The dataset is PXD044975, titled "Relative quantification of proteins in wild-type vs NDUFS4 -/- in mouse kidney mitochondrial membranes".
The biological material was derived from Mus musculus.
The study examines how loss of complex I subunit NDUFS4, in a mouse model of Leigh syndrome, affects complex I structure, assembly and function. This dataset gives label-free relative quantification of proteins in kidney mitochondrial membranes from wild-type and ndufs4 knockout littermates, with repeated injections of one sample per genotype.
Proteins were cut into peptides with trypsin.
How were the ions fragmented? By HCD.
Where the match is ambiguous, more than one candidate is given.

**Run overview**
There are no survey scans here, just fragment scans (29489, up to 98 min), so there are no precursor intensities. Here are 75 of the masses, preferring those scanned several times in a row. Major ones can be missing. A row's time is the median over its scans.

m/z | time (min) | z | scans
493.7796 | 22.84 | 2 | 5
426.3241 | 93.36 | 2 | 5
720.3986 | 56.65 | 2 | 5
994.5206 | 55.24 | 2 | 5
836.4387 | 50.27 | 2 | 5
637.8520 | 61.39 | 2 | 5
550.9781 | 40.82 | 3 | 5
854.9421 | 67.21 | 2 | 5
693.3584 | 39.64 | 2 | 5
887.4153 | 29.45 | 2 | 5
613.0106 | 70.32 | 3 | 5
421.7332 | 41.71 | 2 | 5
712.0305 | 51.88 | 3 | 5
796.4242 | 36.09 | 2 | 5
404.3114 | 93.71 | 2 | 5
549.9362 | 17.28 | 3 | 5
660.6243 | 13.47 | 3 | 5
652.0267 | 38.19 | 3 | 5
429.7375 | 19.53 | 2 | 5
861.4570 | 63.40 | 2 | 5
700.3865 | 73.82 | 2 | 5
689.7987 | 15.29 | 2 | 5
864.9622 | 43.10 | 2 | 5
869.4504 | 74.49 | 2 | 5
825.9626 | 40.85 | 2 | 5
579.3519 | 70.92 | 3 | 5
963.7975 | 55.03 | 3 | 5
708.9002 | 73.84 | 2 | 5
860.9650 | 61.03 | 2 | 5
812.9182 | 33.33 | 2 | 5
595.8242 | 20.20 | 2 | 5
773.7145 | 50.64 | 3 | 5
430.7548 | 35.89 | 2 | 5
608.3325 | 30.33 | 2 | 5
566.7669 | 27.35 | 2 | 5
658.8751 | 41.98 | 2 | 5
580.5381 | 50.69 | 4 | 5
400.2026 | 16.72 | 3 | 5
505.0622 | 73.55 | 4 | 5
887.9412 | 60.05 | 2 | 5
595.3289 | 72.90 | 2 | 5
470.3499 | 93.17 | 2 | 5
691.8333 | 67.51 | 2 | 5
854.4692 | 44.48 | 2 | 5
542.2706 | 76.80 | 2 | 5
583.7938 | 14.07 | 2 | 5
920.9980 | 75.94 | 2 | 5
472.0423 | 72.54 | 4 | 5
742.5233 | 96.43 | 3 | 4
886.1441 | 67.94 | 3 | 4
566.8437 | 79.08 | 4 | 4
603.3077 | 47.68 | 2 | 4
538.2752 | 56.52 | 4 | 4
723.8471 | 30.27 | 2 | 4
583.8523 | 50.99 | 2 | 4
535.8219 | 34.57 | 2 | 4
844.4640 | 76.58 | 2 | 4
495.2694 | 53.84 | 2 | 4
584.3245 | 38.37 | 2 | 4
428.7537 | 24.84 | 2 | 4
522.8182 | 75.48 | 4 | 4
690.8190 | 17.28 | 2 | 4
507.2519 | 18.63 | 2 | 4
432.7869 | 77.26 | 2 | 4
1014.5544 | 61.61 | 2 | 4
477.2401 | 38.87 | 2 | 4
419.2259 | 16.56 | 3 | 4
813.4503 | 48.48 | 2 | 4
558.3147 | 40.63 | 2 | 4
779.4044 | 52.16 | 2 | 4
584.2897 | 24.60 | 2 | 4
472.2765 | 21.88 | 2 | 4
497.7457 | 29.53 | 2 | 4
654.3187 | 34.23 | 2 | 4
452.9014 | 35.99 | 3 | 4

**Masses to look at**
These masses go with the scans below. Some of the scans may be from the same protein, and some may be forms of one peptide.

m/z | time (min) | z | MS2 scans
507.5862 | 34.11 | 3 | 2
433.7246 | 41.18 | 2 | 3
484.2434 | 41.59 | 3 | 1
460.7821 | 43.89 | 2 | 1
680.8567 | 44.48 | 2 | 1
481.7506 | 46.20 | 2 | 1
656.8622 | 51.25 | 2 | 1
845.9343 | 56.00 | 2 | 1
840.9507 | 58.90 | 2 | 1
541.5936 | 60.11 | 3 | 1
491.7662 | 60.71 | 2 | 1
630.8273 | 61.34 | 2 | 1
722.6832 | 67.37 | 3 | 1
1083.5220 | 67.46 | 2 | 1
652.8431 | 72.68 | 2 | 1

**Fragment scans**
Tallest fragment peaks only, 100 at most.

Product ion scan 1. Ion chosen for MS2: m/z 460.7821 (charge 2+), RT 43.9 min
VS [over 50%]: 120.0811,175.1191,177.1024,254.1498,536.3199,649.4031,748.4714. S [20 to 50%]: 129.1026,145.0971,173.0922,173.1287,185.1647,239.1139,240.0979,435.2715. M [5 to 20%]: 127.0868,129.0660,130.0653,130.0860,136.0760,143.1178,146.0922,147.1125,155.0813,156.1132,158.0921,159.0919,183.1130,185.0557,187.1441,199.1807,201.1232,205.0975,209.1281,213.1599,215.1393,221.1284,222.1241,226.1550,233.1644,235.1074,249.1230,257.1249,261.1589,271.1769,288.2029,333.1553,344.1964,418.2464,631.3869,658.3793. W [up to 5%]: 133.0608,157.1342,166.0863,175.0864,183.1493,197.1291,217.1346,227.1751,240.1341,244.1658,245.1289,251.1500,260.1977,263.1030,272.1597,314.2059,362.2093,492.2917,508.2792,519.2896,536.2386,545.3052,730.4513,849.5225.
Fragment ions: y1 (175.12), y2 (288.20), y3 (435.27), y4 (536.32), y5 (649.40), y6 (748.47), y7 (849.52), b2 (173.09), b3 (272.16), y1-NH3 (158.09), y2-NH3 (271.18), y3-NH3 (418.25), y4-NH3 (519.29), y5-H2O (631.39), b2-H2O (155.08), b3-H2O (254.15), a2 (145.10), a3 (244.17), int. TV-CO (173.13), int. TV-H2O (183.11), int. VL-CO (185.16), int. LT-CO (187.14), int. LT-H2O (197.13), int. TV (201.12), int. VL (213.16), int. LT (215.14), int. TF-CO (221.13), int. FL-CO (233.16), int. TF (249.12), int. FL (261.16), int. TVL (314.21), int. LTF-H2O (344.20), int. LTF (362.21), imm(F) (120.08)
Plausible peptides:
- ATVLTFLR | 0.99
Protein: Long-chain-fatty-acid--CoA ligase 1 (Acsl1, P41216)

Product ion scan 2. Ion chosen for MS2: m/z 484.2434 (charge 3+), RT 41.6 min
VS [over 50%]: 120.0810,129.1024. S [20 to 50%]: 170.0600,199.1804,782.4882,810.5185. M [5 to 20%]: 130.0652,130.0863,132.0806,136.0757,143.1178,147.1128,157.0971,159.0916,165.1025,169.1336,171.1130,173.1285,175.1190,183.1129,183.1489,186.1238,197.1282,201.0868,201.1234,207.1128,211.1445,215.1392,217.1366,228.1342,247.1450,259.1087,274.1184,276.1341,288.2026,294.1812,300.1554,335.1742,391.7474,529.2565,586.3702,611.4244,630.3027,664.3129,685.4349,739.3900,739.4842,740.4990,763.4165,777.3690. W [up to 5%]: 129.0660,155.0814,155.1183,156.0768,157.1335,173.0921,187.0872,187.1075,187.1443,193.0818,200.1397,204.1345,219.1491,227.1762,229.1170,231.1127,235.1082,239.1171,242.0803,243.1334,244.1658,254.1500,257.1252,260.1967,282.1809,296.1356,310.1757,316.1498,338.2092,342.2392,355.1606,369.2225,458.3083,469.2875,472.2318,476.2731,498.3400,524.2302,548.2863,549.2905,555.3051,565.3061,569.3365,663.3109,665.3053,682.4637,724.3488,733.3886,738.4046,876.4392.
Fragment ions: y1 (147.11), y2 (204.13), y3 (335.17), y4 (472.23), y5 (529.26), y6 (630.30), y7 (777.37), y8 (876.44), b2 (276.13), y1-H2O (129.10), y1-NH3 (130.09), y2-H2O (186.12), y2-NH3 (187.11), b2-NH3 (259.11), int. TGH (296.14), int. VAE (300.16), imm(F) (120.08)
Plausible peptides:
- FQVAEVFTGHMGK | 0.99
Protein: ATP synthase F(1) complex catalytic subunit beta, mitochondrial (Atp5f1b, P56480)

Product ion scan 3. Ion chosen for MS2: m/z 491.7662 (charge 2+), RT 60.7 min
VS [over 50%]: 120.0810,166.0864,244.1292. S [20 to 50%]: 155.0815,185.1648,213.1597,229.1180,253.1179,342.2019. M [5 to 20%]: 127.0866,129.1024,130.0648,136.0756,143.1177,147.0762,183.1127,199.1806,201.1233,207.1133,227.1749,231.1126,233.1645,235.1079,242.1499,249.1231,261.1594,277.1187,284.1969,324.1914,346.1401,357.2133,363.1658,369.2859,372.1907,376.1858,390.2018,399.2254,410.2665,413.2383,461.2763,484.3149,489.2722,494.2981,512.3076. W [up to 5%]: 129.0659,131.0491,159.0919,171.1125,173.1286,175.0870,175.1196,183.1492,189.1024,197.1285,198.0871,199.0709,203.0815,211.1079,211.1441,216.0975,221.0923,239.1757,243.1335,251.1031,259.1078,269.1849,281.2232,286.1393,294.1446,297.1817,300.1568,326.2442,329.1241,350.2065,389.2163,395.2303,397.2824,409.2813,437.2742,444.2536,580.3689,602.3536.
Fragment ions: y1 (166.09), y2 (253.12), b2 (213.16), b3 (342.20), b4 (489.27), b5 (602.35), y2-H2O (235.11), y3-H2O (363.17), b3-H2O (324.19), a2 (185.16), a4 (461.28), int. EFL-H2O (372.19), int. VEF (376.19), int. FLQ (389.22), int. EFL (390.20), imm(F) (120.08)
Plausible peptides:
- IVEFLQSF | 0.98
Protein: Sarcoplasmic/endoplasmic reticulum calcium ATPase 2 (Atp2a2, O55143)

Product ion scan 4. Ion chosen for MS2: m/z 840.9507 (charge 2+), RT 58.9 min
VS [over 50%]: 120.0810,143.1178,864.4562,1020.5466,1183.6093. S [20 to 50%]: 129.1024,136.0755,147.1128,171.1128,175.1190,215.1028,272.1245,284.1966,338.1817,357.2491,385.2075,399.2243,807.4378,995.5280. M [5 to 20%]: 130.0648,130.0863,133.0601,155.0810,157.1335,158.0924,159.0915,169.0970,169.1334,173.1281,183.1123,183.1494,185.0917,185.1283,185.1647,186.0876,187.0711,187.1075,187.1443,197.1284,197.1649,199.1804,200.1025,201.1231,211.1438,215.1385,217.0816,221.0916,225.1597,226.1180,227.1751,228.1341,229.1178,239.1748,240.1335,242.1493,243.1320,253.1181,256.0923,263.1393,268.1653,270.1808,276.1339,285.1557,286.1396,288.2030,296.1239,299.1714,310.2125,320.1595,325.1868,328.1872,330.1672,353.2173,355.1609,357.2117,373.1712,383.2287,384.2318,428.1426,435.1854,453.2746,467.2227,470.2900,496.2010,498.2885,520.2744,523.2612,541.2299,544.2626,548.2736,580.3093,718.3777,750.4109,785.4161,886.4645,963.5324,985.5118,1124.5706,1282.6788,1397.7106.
Fragment ions: y1 (175.12), y2 (338.18), y3 (467.22), y4 (580.31), y6 (750.41), y7 (807.44), y8 (864.46), y9 (963.53), y10 (1020.55), y11 (1183.61), y12 (1282.68), y13 (1397.71), b2 (171.11), b3 (284.20), b4 (399.22), b5 (498.29), b7 (718.38), y1-NH3 (158.09), a2 (143.12), int. DV-CO (187.11), int. II-CO (199.18), int. ID-CO (201.12), int. DV (215.10), int. LE-CO (215.14), int. YG (221.09), int. II (227.18), int. GGL (228.13), int. ID (229.12), int. LE (243.13), int. VY (263.14), int. GGGL (285.16), int. VYG (320.16), int. IDV (328.19), int. DVYG (435.19), imm(Y) (136.08)
Plausible peptides:
- GIIDVYGVGGGLLEYR | 0.99
Protein: Peroxisomal succinyl-coenzyme A thioesterase (Acot4, Q8BWN8)

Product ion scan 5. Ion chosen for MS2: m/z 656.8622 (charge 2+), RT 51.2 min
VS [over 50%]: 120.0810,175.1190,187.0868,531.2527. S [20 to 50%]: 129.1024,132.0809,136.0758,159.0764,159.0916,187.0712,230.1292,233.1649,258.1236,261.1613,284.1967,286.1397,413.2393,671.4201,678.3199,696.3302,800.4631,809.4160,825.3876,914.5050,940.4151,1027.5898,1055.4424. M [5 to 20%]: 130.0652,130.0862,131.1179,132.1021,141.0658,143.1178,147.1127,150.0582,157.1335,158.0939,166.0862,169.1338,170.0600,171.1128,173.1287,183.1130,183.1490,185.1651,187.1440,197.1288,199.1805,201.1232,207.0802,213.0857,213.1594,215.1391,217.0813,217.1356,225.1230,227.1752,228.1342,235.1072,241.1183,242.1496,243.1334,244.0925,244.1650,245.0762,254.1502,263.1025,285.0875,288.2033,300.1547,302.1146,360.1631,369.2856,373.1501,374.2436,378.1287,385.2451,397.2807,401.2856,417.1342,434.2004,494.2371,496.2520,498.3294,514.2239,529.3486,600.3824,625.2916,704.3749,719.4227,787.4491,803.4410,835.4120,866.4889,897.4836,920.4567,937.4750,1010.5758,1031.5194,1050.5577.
Fragment ions: y1 (175.12), y2 (288.20), y3 (401.29), y4 (529.35), y5 (600.38), y6 (671.42), y7 (800.46), y8 (914.51), y9 (1027.59), b2 (187.07), b3 (286.14), y1-NH3 (158.09), y8-NH3 (897.48), a2 (159.08), int. AVL (284.20)
Plausible peptides:
- DAVLNEAAQILR | 0.99
Protein: RNA transcription, translation and transport factor protein (RTRAF, Q9CQE8)

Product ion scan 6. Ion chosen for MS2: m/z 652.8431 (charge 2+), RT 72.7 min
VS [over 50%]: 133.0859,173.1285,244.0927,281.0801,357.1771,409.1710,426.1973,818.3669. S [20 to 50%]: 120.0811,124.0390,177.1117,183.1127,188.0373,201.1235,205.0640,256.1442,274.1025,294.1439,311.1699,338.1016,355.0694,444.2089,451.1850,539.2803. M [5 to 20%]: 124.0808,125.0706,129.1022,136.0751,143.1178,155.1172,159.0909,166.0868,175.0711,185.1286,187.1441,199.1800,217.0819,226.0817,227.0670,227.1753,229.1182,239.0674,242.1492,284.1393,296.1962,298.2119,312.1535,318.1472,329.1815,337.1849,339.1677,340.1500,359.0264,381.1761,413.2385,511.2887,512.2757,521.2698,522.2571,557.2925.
Fragment ions: y2 (281.08), y3 (338.10), y4 (451.19), b2 (201.12), b3 (329.18), b4 (444.21), b5 (557.29), y2-CH4SO (217.08), y3-CH4SO (274.10), b2-H2O (183.11), b3-H2O (311.17), b3-NH3 (312.15), b4-H2O (426.20), b5-H2O (539.28), a2 (173.13), int. IIA (298.21), int. LGM[Oxidation] (318.15), int. LQD (357.18), int. DIIA (413.24)
Plausible peptides:
- SLQDIIAILGM[Oxidation]D | 0.99
Protein: ATP synthase F(1) complex catalytic subunit beta, mitochondrial (Atp5f1b, P56480)

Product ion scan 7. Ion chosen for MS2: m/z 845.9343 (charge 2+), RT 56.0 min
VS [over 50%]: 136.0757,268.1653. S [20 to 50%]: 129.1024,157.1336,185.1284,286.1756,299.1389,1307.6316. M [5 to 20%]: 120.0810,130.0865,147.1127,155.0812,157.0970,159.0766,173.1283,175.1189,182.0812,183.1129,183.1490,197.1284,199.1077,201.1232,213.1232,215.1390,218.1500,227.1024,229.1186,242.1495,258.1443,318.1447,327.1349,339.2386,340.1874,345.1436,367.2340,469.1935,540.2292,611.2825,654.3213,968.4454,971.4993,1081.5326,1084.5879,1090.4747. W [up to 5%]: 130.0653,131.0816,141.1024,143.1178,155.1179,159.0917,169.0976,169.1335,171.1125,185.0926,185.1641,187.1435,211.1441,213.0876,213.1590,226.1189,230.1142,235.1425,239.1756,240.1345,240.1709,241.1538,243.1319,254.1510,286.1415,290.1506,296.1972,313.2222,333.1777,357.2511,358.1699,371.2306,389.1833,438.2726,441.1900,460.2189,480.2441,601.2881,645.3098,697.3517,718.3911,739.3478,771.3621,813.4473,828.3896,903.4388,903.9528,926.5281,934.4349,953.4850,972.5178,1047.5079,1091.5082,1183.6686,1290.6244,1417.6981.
Fragment ions: y1 (182.08), y2 (345.14), b2 (159.08), b3 (258.14), b4 (371.23), b9 (971.50), b10 (1084.59), b11 (1183.67), y2-H2O (327.13), b3-H2O (240.13), b9-H2O (953.49), a2 (131.08), imm(Y) (136.08)
Plausible peptides:
- SAVLEDDKLLVYYY | 0.80
Protein: Long-chain-fatty-acid--CoA ligase 1 (Acsl1, P41216), if the peptide is right

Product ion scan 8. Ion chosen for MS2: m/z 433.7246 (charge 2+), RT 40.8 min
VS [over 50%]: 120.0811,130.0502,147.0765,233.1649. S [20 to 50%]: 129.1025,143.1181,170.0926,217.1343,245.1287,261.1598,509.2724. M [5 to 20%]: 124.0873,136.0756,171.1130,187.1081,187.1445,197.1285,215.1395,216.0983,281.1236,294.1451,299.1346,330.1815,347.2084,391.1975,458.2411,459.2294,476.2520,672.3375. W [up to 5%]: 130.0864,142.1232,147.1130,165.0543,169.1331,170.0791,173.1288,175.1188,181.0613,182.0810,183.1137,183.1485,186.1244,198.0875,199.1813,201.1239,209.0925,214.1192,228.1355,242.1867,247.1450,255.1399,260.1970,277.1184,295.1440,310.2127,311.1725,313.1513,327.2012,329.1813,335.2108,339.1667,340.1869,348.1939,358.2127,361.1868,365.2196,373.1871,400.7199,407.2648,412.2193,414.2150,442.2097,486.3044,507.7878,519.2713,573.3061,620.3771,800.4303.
Fragment ions: y1 (147.08), y2 (294.15), y3 (391.20), b2 (261.16), b3 (348.19), b4 (476.25), b5 (573.31), y1-NH3 (130.05), y2-NH3 (277.12), y3-H2O (373.19), b3-H2O (330.18), b4-H2O (458.24), a2 (233.16), int. LS-CO (173.13), int. LS-H2O (183.11), int. SQ-H2O (198.09), int. LS (201.12), int. SQ (216.10), int. PF-CO (217.13), int. PF (245.13), int. LSQ-H2O (311.17), int. SQP (313.15), int. LSQ (329.18), imm(F) (120.08)
Plausible peptides:
- FLSQPFQ | 0.95
Protein: ATP synthase F(1) complex catalytic subunit beta, mitochondrial (Atp5f1b, P56480)

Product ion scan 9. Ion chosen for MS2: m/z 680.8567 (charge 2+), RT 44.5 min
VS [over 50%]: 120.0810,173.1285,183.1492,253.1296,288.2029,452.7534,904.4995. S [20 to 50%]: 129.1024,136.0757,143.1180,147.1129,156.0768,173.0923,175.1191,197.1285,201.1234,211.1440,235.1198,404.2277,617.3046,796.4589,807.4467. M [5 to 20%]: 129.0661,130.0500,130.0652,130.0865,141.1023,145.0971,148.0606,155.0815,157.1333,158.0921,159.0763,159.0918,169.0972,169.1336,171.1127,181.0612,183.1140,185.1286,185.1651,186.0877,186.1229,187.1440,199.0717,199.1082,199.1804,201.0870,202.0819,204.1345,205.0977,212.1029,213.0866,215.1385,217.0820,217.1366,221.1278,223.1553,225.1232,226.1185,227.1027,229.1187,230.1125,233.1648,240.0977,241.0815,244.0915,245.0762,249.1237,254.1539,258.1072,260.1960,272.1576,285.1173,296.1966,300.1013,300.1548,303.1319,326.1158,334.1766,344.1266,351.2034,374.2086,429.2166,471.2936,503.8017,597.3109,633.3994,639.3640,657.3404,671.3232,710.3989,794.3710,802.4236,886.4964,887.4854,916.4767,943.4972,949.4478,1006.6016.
Fragment ions: y1 (175.12), y2 (288.20), y5 (597.31), y6 (710.40), y7 (807.45), y7++ (404.23), y8 (904.50), y8++ (452.75), b2 (213.09), b3 (344.13), y1-NH3 (158.09), y8-H2O (886.50), b3-H2O (326.12), int. PPLGHD (617.30)
Plausible peptides:
- [Gln->pyro-Glu]-QTMIPPLGHDLR | 0.99
Protein: Peroxisomal succinyl-coenzyme A thioesterase (Acot4, Q8BWN8)

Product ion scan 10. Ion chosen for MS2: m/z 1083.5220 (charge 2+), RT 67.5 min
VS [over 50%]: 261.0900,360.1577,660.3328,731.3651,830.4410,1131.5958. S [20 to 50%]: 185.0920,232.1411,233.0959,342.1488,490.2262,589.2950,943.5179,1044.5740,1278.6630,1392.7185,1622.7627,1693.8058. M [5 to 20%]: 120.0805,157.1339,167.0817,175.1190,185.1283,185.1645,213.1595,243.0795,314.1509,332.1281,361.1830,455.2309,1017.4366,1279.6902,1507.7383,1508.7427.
Fragment ions: y1 (175.12), y2 (232.14), y3 (361.18), y4 (490.23), y5 (589.30), y6 (660.33), y7 (731.37), y8 (830.44), y9 (943.52), y10 (1044.57), y11 (1131.60), y12 (1278.66), y13 (1392.72), y14 (1507.74), y15 (1622.76), y16 (1693.81), b2 (261.09), b3 (360.16), b2-H2O (243.08), b3-H2O (342.15), b4-H2O (455.23), b9-H2O (1017.44), a2 (233.10), int. LA-CO (157.13), int. LA (185.13), int. VL-CO (185.16), int. VL (213.16), imm(F) (120.08), y14 M+1 (1508.74)
Plausible peptides:
- EMVLADDNFSTIVAAVEEGR | 0.99
Protein: Sarcoplasmic/endoplasmic reticulum calcium ATPase 2 (Atp2a2, O55143) (or a close relative)

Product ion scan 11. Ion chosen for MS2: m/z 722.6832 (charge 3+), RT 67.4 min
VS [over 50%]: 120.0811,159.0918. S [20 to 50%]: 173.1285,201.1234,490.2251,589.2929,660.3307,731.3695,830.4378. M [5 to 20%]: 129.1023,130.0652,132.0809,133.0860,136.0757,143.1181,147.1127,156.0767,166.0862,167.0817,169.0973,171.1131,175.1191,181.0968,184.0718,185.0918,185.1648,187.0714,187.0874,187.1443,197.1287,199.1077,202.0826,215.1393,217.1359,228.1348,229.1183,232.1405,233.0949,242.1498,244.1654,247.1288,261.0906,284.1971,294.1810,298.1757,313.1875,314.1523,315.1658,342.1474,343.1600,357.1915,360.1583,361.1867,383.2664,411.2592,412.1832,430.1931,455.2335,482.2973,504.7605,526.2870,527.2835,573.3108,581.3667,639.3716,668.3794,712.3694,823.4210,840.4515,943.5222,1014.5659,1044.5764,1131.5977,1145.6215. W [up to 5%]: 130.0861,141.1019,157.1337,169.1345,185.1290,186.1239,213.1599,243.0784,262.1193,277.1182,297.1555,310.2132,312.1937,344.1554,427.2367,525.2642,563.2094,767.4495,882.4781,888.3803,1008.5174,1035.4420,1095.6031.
Same neutral mass as scan 10, at another charge and at about the same time. Recurring here: scan 10's y4, y5, y6, y7, y8, y9, y10 and y11.
Fragment ions: y1 (175.12), y2 (232.14), y3 (361.19), y3++ (181.10), y4 (490.23), y5 (589.29), y6 (660.33), y7 (731.37), y8 (830.44), y9 (943.52), y10 (1044.58), y11 (1131.60), b2 (261.09), b3 (360.16), b8 (888.38), b9 (1035.44), y3-NH3 (344.16), b2-H2O (243.08), b3-H2O (342.15), b4-H2O (455.23), a2 (233.09), int. VAA (242.15), int. VLA (284.20), imm(F) (120.08)
Plausible peptides:
- EMVLADDNFSTIVAAVEEGR | 0.99
Protein: Sarcoplasmic/endoplasmic reticulum calcium ATPase 2 (Atp2a2, O55143) (or a close relative)

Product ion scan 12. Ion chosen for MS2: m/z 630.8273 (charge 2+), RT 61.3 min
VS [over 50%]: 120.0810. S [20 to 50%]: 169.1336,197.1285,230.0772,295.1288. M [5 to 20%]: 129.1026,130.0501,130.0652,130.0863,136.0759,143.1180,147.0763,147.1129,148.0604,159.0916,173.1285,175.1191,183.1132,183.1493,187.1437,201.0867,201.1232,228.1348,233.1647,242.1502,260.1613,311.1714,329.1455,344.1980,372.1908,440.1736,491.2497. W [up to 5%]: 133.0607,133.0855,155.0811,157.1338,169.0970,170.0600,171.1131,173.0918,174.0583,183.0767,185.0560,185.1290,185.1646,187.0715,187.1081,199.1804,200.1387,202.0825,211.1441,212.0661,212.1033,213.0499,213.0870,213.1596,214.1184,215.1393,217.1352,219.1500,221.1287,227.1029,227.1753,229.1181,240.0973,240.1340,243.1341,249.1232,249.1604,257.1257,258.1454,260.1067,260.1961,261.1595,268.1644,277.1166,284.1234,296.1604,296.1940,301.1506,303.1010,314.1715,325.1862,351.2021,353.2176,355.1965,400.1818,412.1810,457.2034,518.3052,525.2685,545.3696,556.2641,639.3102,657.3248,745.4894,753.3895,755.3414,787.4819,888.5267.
Fragment ions: y1 (148.06), y2 (295.13), y4 (491.25), b2 (230.08), b3 (329.15), b4 (400.18), b5 (457.20), b7 (657.32), y1-H2O (130.05), y2-H2O (277.12), b2-H2O (212.07), b2-NH3 (213.05), b5-NH3 (440.17), b7-H2O (639.31), a2 (202.08), a3 (301.15), a4 (372.19), int. VAG (228.13), int. GVT-H2O (240.13), int. GVT (258.15), int. PVF (344.20), imm(F) (120.08)
Plausible peptides:
- DNVAGVTLPVFE | 0.99
Protein: V-type proton ATPase subunit D (Atp6v1d, P57746)

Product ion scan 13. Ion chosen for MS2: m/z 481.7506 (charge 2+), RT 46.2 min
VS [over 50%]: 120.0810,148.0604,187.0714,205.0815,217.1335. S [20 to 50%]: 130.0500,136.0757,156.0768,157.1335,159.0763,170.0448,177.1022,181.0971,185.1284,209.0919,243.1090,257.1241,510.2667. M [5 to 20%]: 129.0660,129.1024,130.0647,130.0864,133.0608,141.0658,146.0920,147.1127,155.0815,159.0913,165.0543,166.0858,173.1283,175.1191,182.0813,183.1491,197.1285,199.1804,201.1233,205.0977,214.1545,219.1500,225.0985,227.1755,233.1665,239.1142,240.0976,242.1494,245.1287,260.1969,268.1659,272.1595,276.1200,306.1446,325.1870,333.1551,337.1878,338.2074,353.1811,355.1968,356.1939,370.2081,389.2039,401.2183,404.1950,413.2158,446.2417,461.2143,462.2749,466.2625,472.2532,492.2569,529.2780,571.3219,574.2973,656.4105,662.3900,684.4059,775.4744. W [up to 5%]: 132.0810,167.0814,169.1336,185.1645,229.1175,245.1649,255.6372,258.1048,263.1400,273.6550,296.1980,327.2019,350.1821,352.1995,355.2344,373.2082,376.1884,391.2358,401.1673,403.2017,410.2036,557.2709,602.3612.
Fragment ions: y1 (148.06), y2 (205.08), y3 (276.12), y4 (389.20), b2 (205.10), b3 (333.16), b4 (461.21), b5 (574.30), y1-H2O (130.05), y2-H2O (187.07), y3-H2O (258.10), b5-NH3 (557.27), a2 (177.10), int. LAG (242.15), int. QIL (355.23), int. QQI (370.21), int. FQQ (404.20), imm(F) (120.08)
Plausible peptides:
- GFQQILAGE | 0.99
Protein: ATP synthase F(1) complex catalytic subunit beta, mitochondrial (Atp5f1b, P56480)

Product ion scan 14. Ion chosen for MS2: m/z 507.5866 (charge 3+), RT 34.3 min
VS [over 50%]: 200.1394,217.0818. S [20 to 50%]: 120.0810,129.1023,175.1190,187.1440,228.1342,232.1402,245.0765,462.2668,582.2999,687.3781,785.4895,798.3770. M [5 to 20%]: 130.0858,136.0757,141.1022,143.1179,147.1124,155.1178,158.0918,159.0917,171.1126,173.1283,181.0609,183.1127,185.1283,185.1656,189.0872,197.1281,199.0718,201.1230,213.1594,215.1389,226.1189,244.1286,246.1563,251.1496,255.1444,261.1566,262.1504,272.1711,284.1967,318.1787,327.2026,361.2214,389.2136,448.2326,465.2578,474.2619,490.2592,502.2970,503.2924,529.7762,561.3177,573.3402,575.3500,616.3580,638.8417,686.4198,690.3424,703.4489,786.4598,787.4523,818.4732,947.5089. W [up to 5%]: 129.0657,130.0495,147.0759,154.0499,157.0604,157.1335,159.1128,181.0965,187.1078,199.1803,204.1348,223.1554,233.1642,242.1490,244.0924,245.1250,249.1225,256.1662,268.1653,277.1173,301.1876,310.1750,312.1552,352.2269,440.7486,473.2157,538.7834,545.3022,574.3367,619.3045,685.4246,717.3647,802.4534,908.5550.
Fragment ions: y1 (175.12), y2 (262.15), y3 (361.22), y4 (462.27), y5 (575.35), y6 (703.45), y6++ (352.23), y7 (818.47), y8 (947.51), y8++ (474.26), y9++ (538.78), y10++ (582.30), y11++ (638.84), b2 (245.08), y1-NH3 (158.09), y2-NH3 (245.13), y6-NH3 (686.42), y8-H2O++ (465.26), y9-H2O++ (529.78), a2 (217.08)
Plausible peptides:
- DELSEEDKLTVSR | 0.99
Protein: ATP synthase F(1) complex catalytic subunit beta, mitochondrial (Atp5f1b, P56480)

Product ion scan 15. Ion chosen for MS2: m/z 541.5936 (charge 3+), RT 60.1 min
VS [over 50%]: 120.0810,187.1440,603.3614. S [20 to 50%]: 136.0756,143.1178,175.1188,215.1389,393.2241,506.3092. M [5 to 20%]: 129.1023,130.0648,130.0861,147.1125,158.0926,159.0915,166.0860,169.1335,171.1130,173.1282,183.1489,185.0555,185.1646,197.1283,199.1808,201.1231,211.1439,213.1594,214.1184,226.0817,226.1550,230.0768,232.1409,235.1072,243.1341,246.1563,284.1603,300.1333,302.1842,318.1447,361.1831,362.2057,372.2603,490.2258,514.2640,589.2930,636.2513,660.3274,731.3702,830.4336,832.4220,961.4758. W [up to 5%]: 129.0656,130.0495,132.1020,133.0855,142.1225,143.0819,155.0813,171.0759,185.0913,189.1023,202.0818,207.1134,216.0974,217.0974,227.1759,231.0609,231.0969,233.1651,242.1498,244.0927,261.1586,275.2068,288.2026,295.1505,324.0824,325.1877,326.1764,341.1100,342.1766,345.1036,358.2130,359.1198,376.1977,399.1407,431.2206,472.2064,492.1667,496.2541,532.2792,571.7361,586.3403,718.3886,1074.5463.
Compared with scan 11, this peptide measures about 543.27 Da lighter. The peaks in common include that scan's y1, y2, y3, y4, y5, y6, y7 and y8. Shifted by that mass: scan 11's b8 to 345.10 (b3 here), b9 to 492.17 (b4 here).
Fragment ions: y1 (175.12), y2 (232.14), y3 (361.18), y4 (490.23), y5 (589.29), y5++ (295.15), y6 (660.33), y7 (731.37), y8 (830.43), b2 (231.06), b3 (345.10), b4 (492.17), y1-NH3 (158.09), int. VAA (242.15), imm(F) (120.08)
Plausible peptides:
- DDNFSTIVAAVEEGR | 0.99
Protein: Sarcoplasmic/endoplasmic reticulum calcium ATPase 2 (Atp2a2, O55143) (or a close relative)

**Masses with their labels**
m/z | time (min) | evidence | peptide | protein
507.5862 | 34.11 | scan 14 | DELSEEDKLTVSR | Atp5f1b
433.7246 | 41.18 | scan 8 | FLSQPFQ | Atp5f1b
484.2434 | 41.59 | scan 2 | FQVAEVFTGHMGK | Atp5f1b
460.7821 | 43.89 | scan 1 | ATVLTFLR | Acsl1
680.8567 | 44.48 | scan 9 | [Gln->pyro-Glu]-QTMIPPLGHDLR | Acot4
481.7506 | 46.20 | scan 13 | GFQQILAGE | Atp5f1b
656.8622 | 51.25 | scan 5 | DAVLNEAAQILR | RTRAF
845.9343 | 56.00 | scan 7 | SAVLEDDKLLVYYY (uncertain) | Acsl1, if the peptide is right
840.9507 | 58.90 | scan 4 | GIIDVYGVGGGLLEYR | Acot4
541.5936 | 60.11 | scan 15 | DDNFSTIVAAVEEGR | Atp2a2 (or a close relative)
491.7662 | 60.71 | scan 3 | IVEFLQSF | Atp2a2
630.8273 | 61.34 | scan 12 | DNVAGVTLPVFE | Atp6v1d
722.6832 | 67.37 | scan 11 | EMVLADDNFSTIVAAVEEGR | Atp2a2 (or a close relative)
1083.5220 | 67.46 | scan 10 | EMVLADDNFSTIVAAVEEGR | Atp2a2 (or a close relative)
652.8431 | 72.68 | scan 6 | SLQDIIAILGM[Oxidation]D | Atp5f1b

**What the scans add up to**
- Scans 2, 6, 8, 13 and 14: 5 peptides of ATP synthase F(1) complex catalytic subunit beta, mitochondrial (Atp5f1b, P56480). These scans cover residues 433-456, 463-480 and 490-498 of its 529 residues.
- Scans 3, 10, 11 and 15: 3 peptides of Sarcoplasmic/endoplasmic reticulum calcium ATPase 2 (Atp2a2, O55143). These scans cover residues 686-693 and 731-750 of its 1044 residues. 2 of the peptides could also come from a close relative.
- Scans 4 and 9: 2 peptides of Peroxisomal succinyl-coenzyme A thioesterase (Acot4, Q8BWN8). These scans cover residues 159-174 and 269-280 of its 421 residues.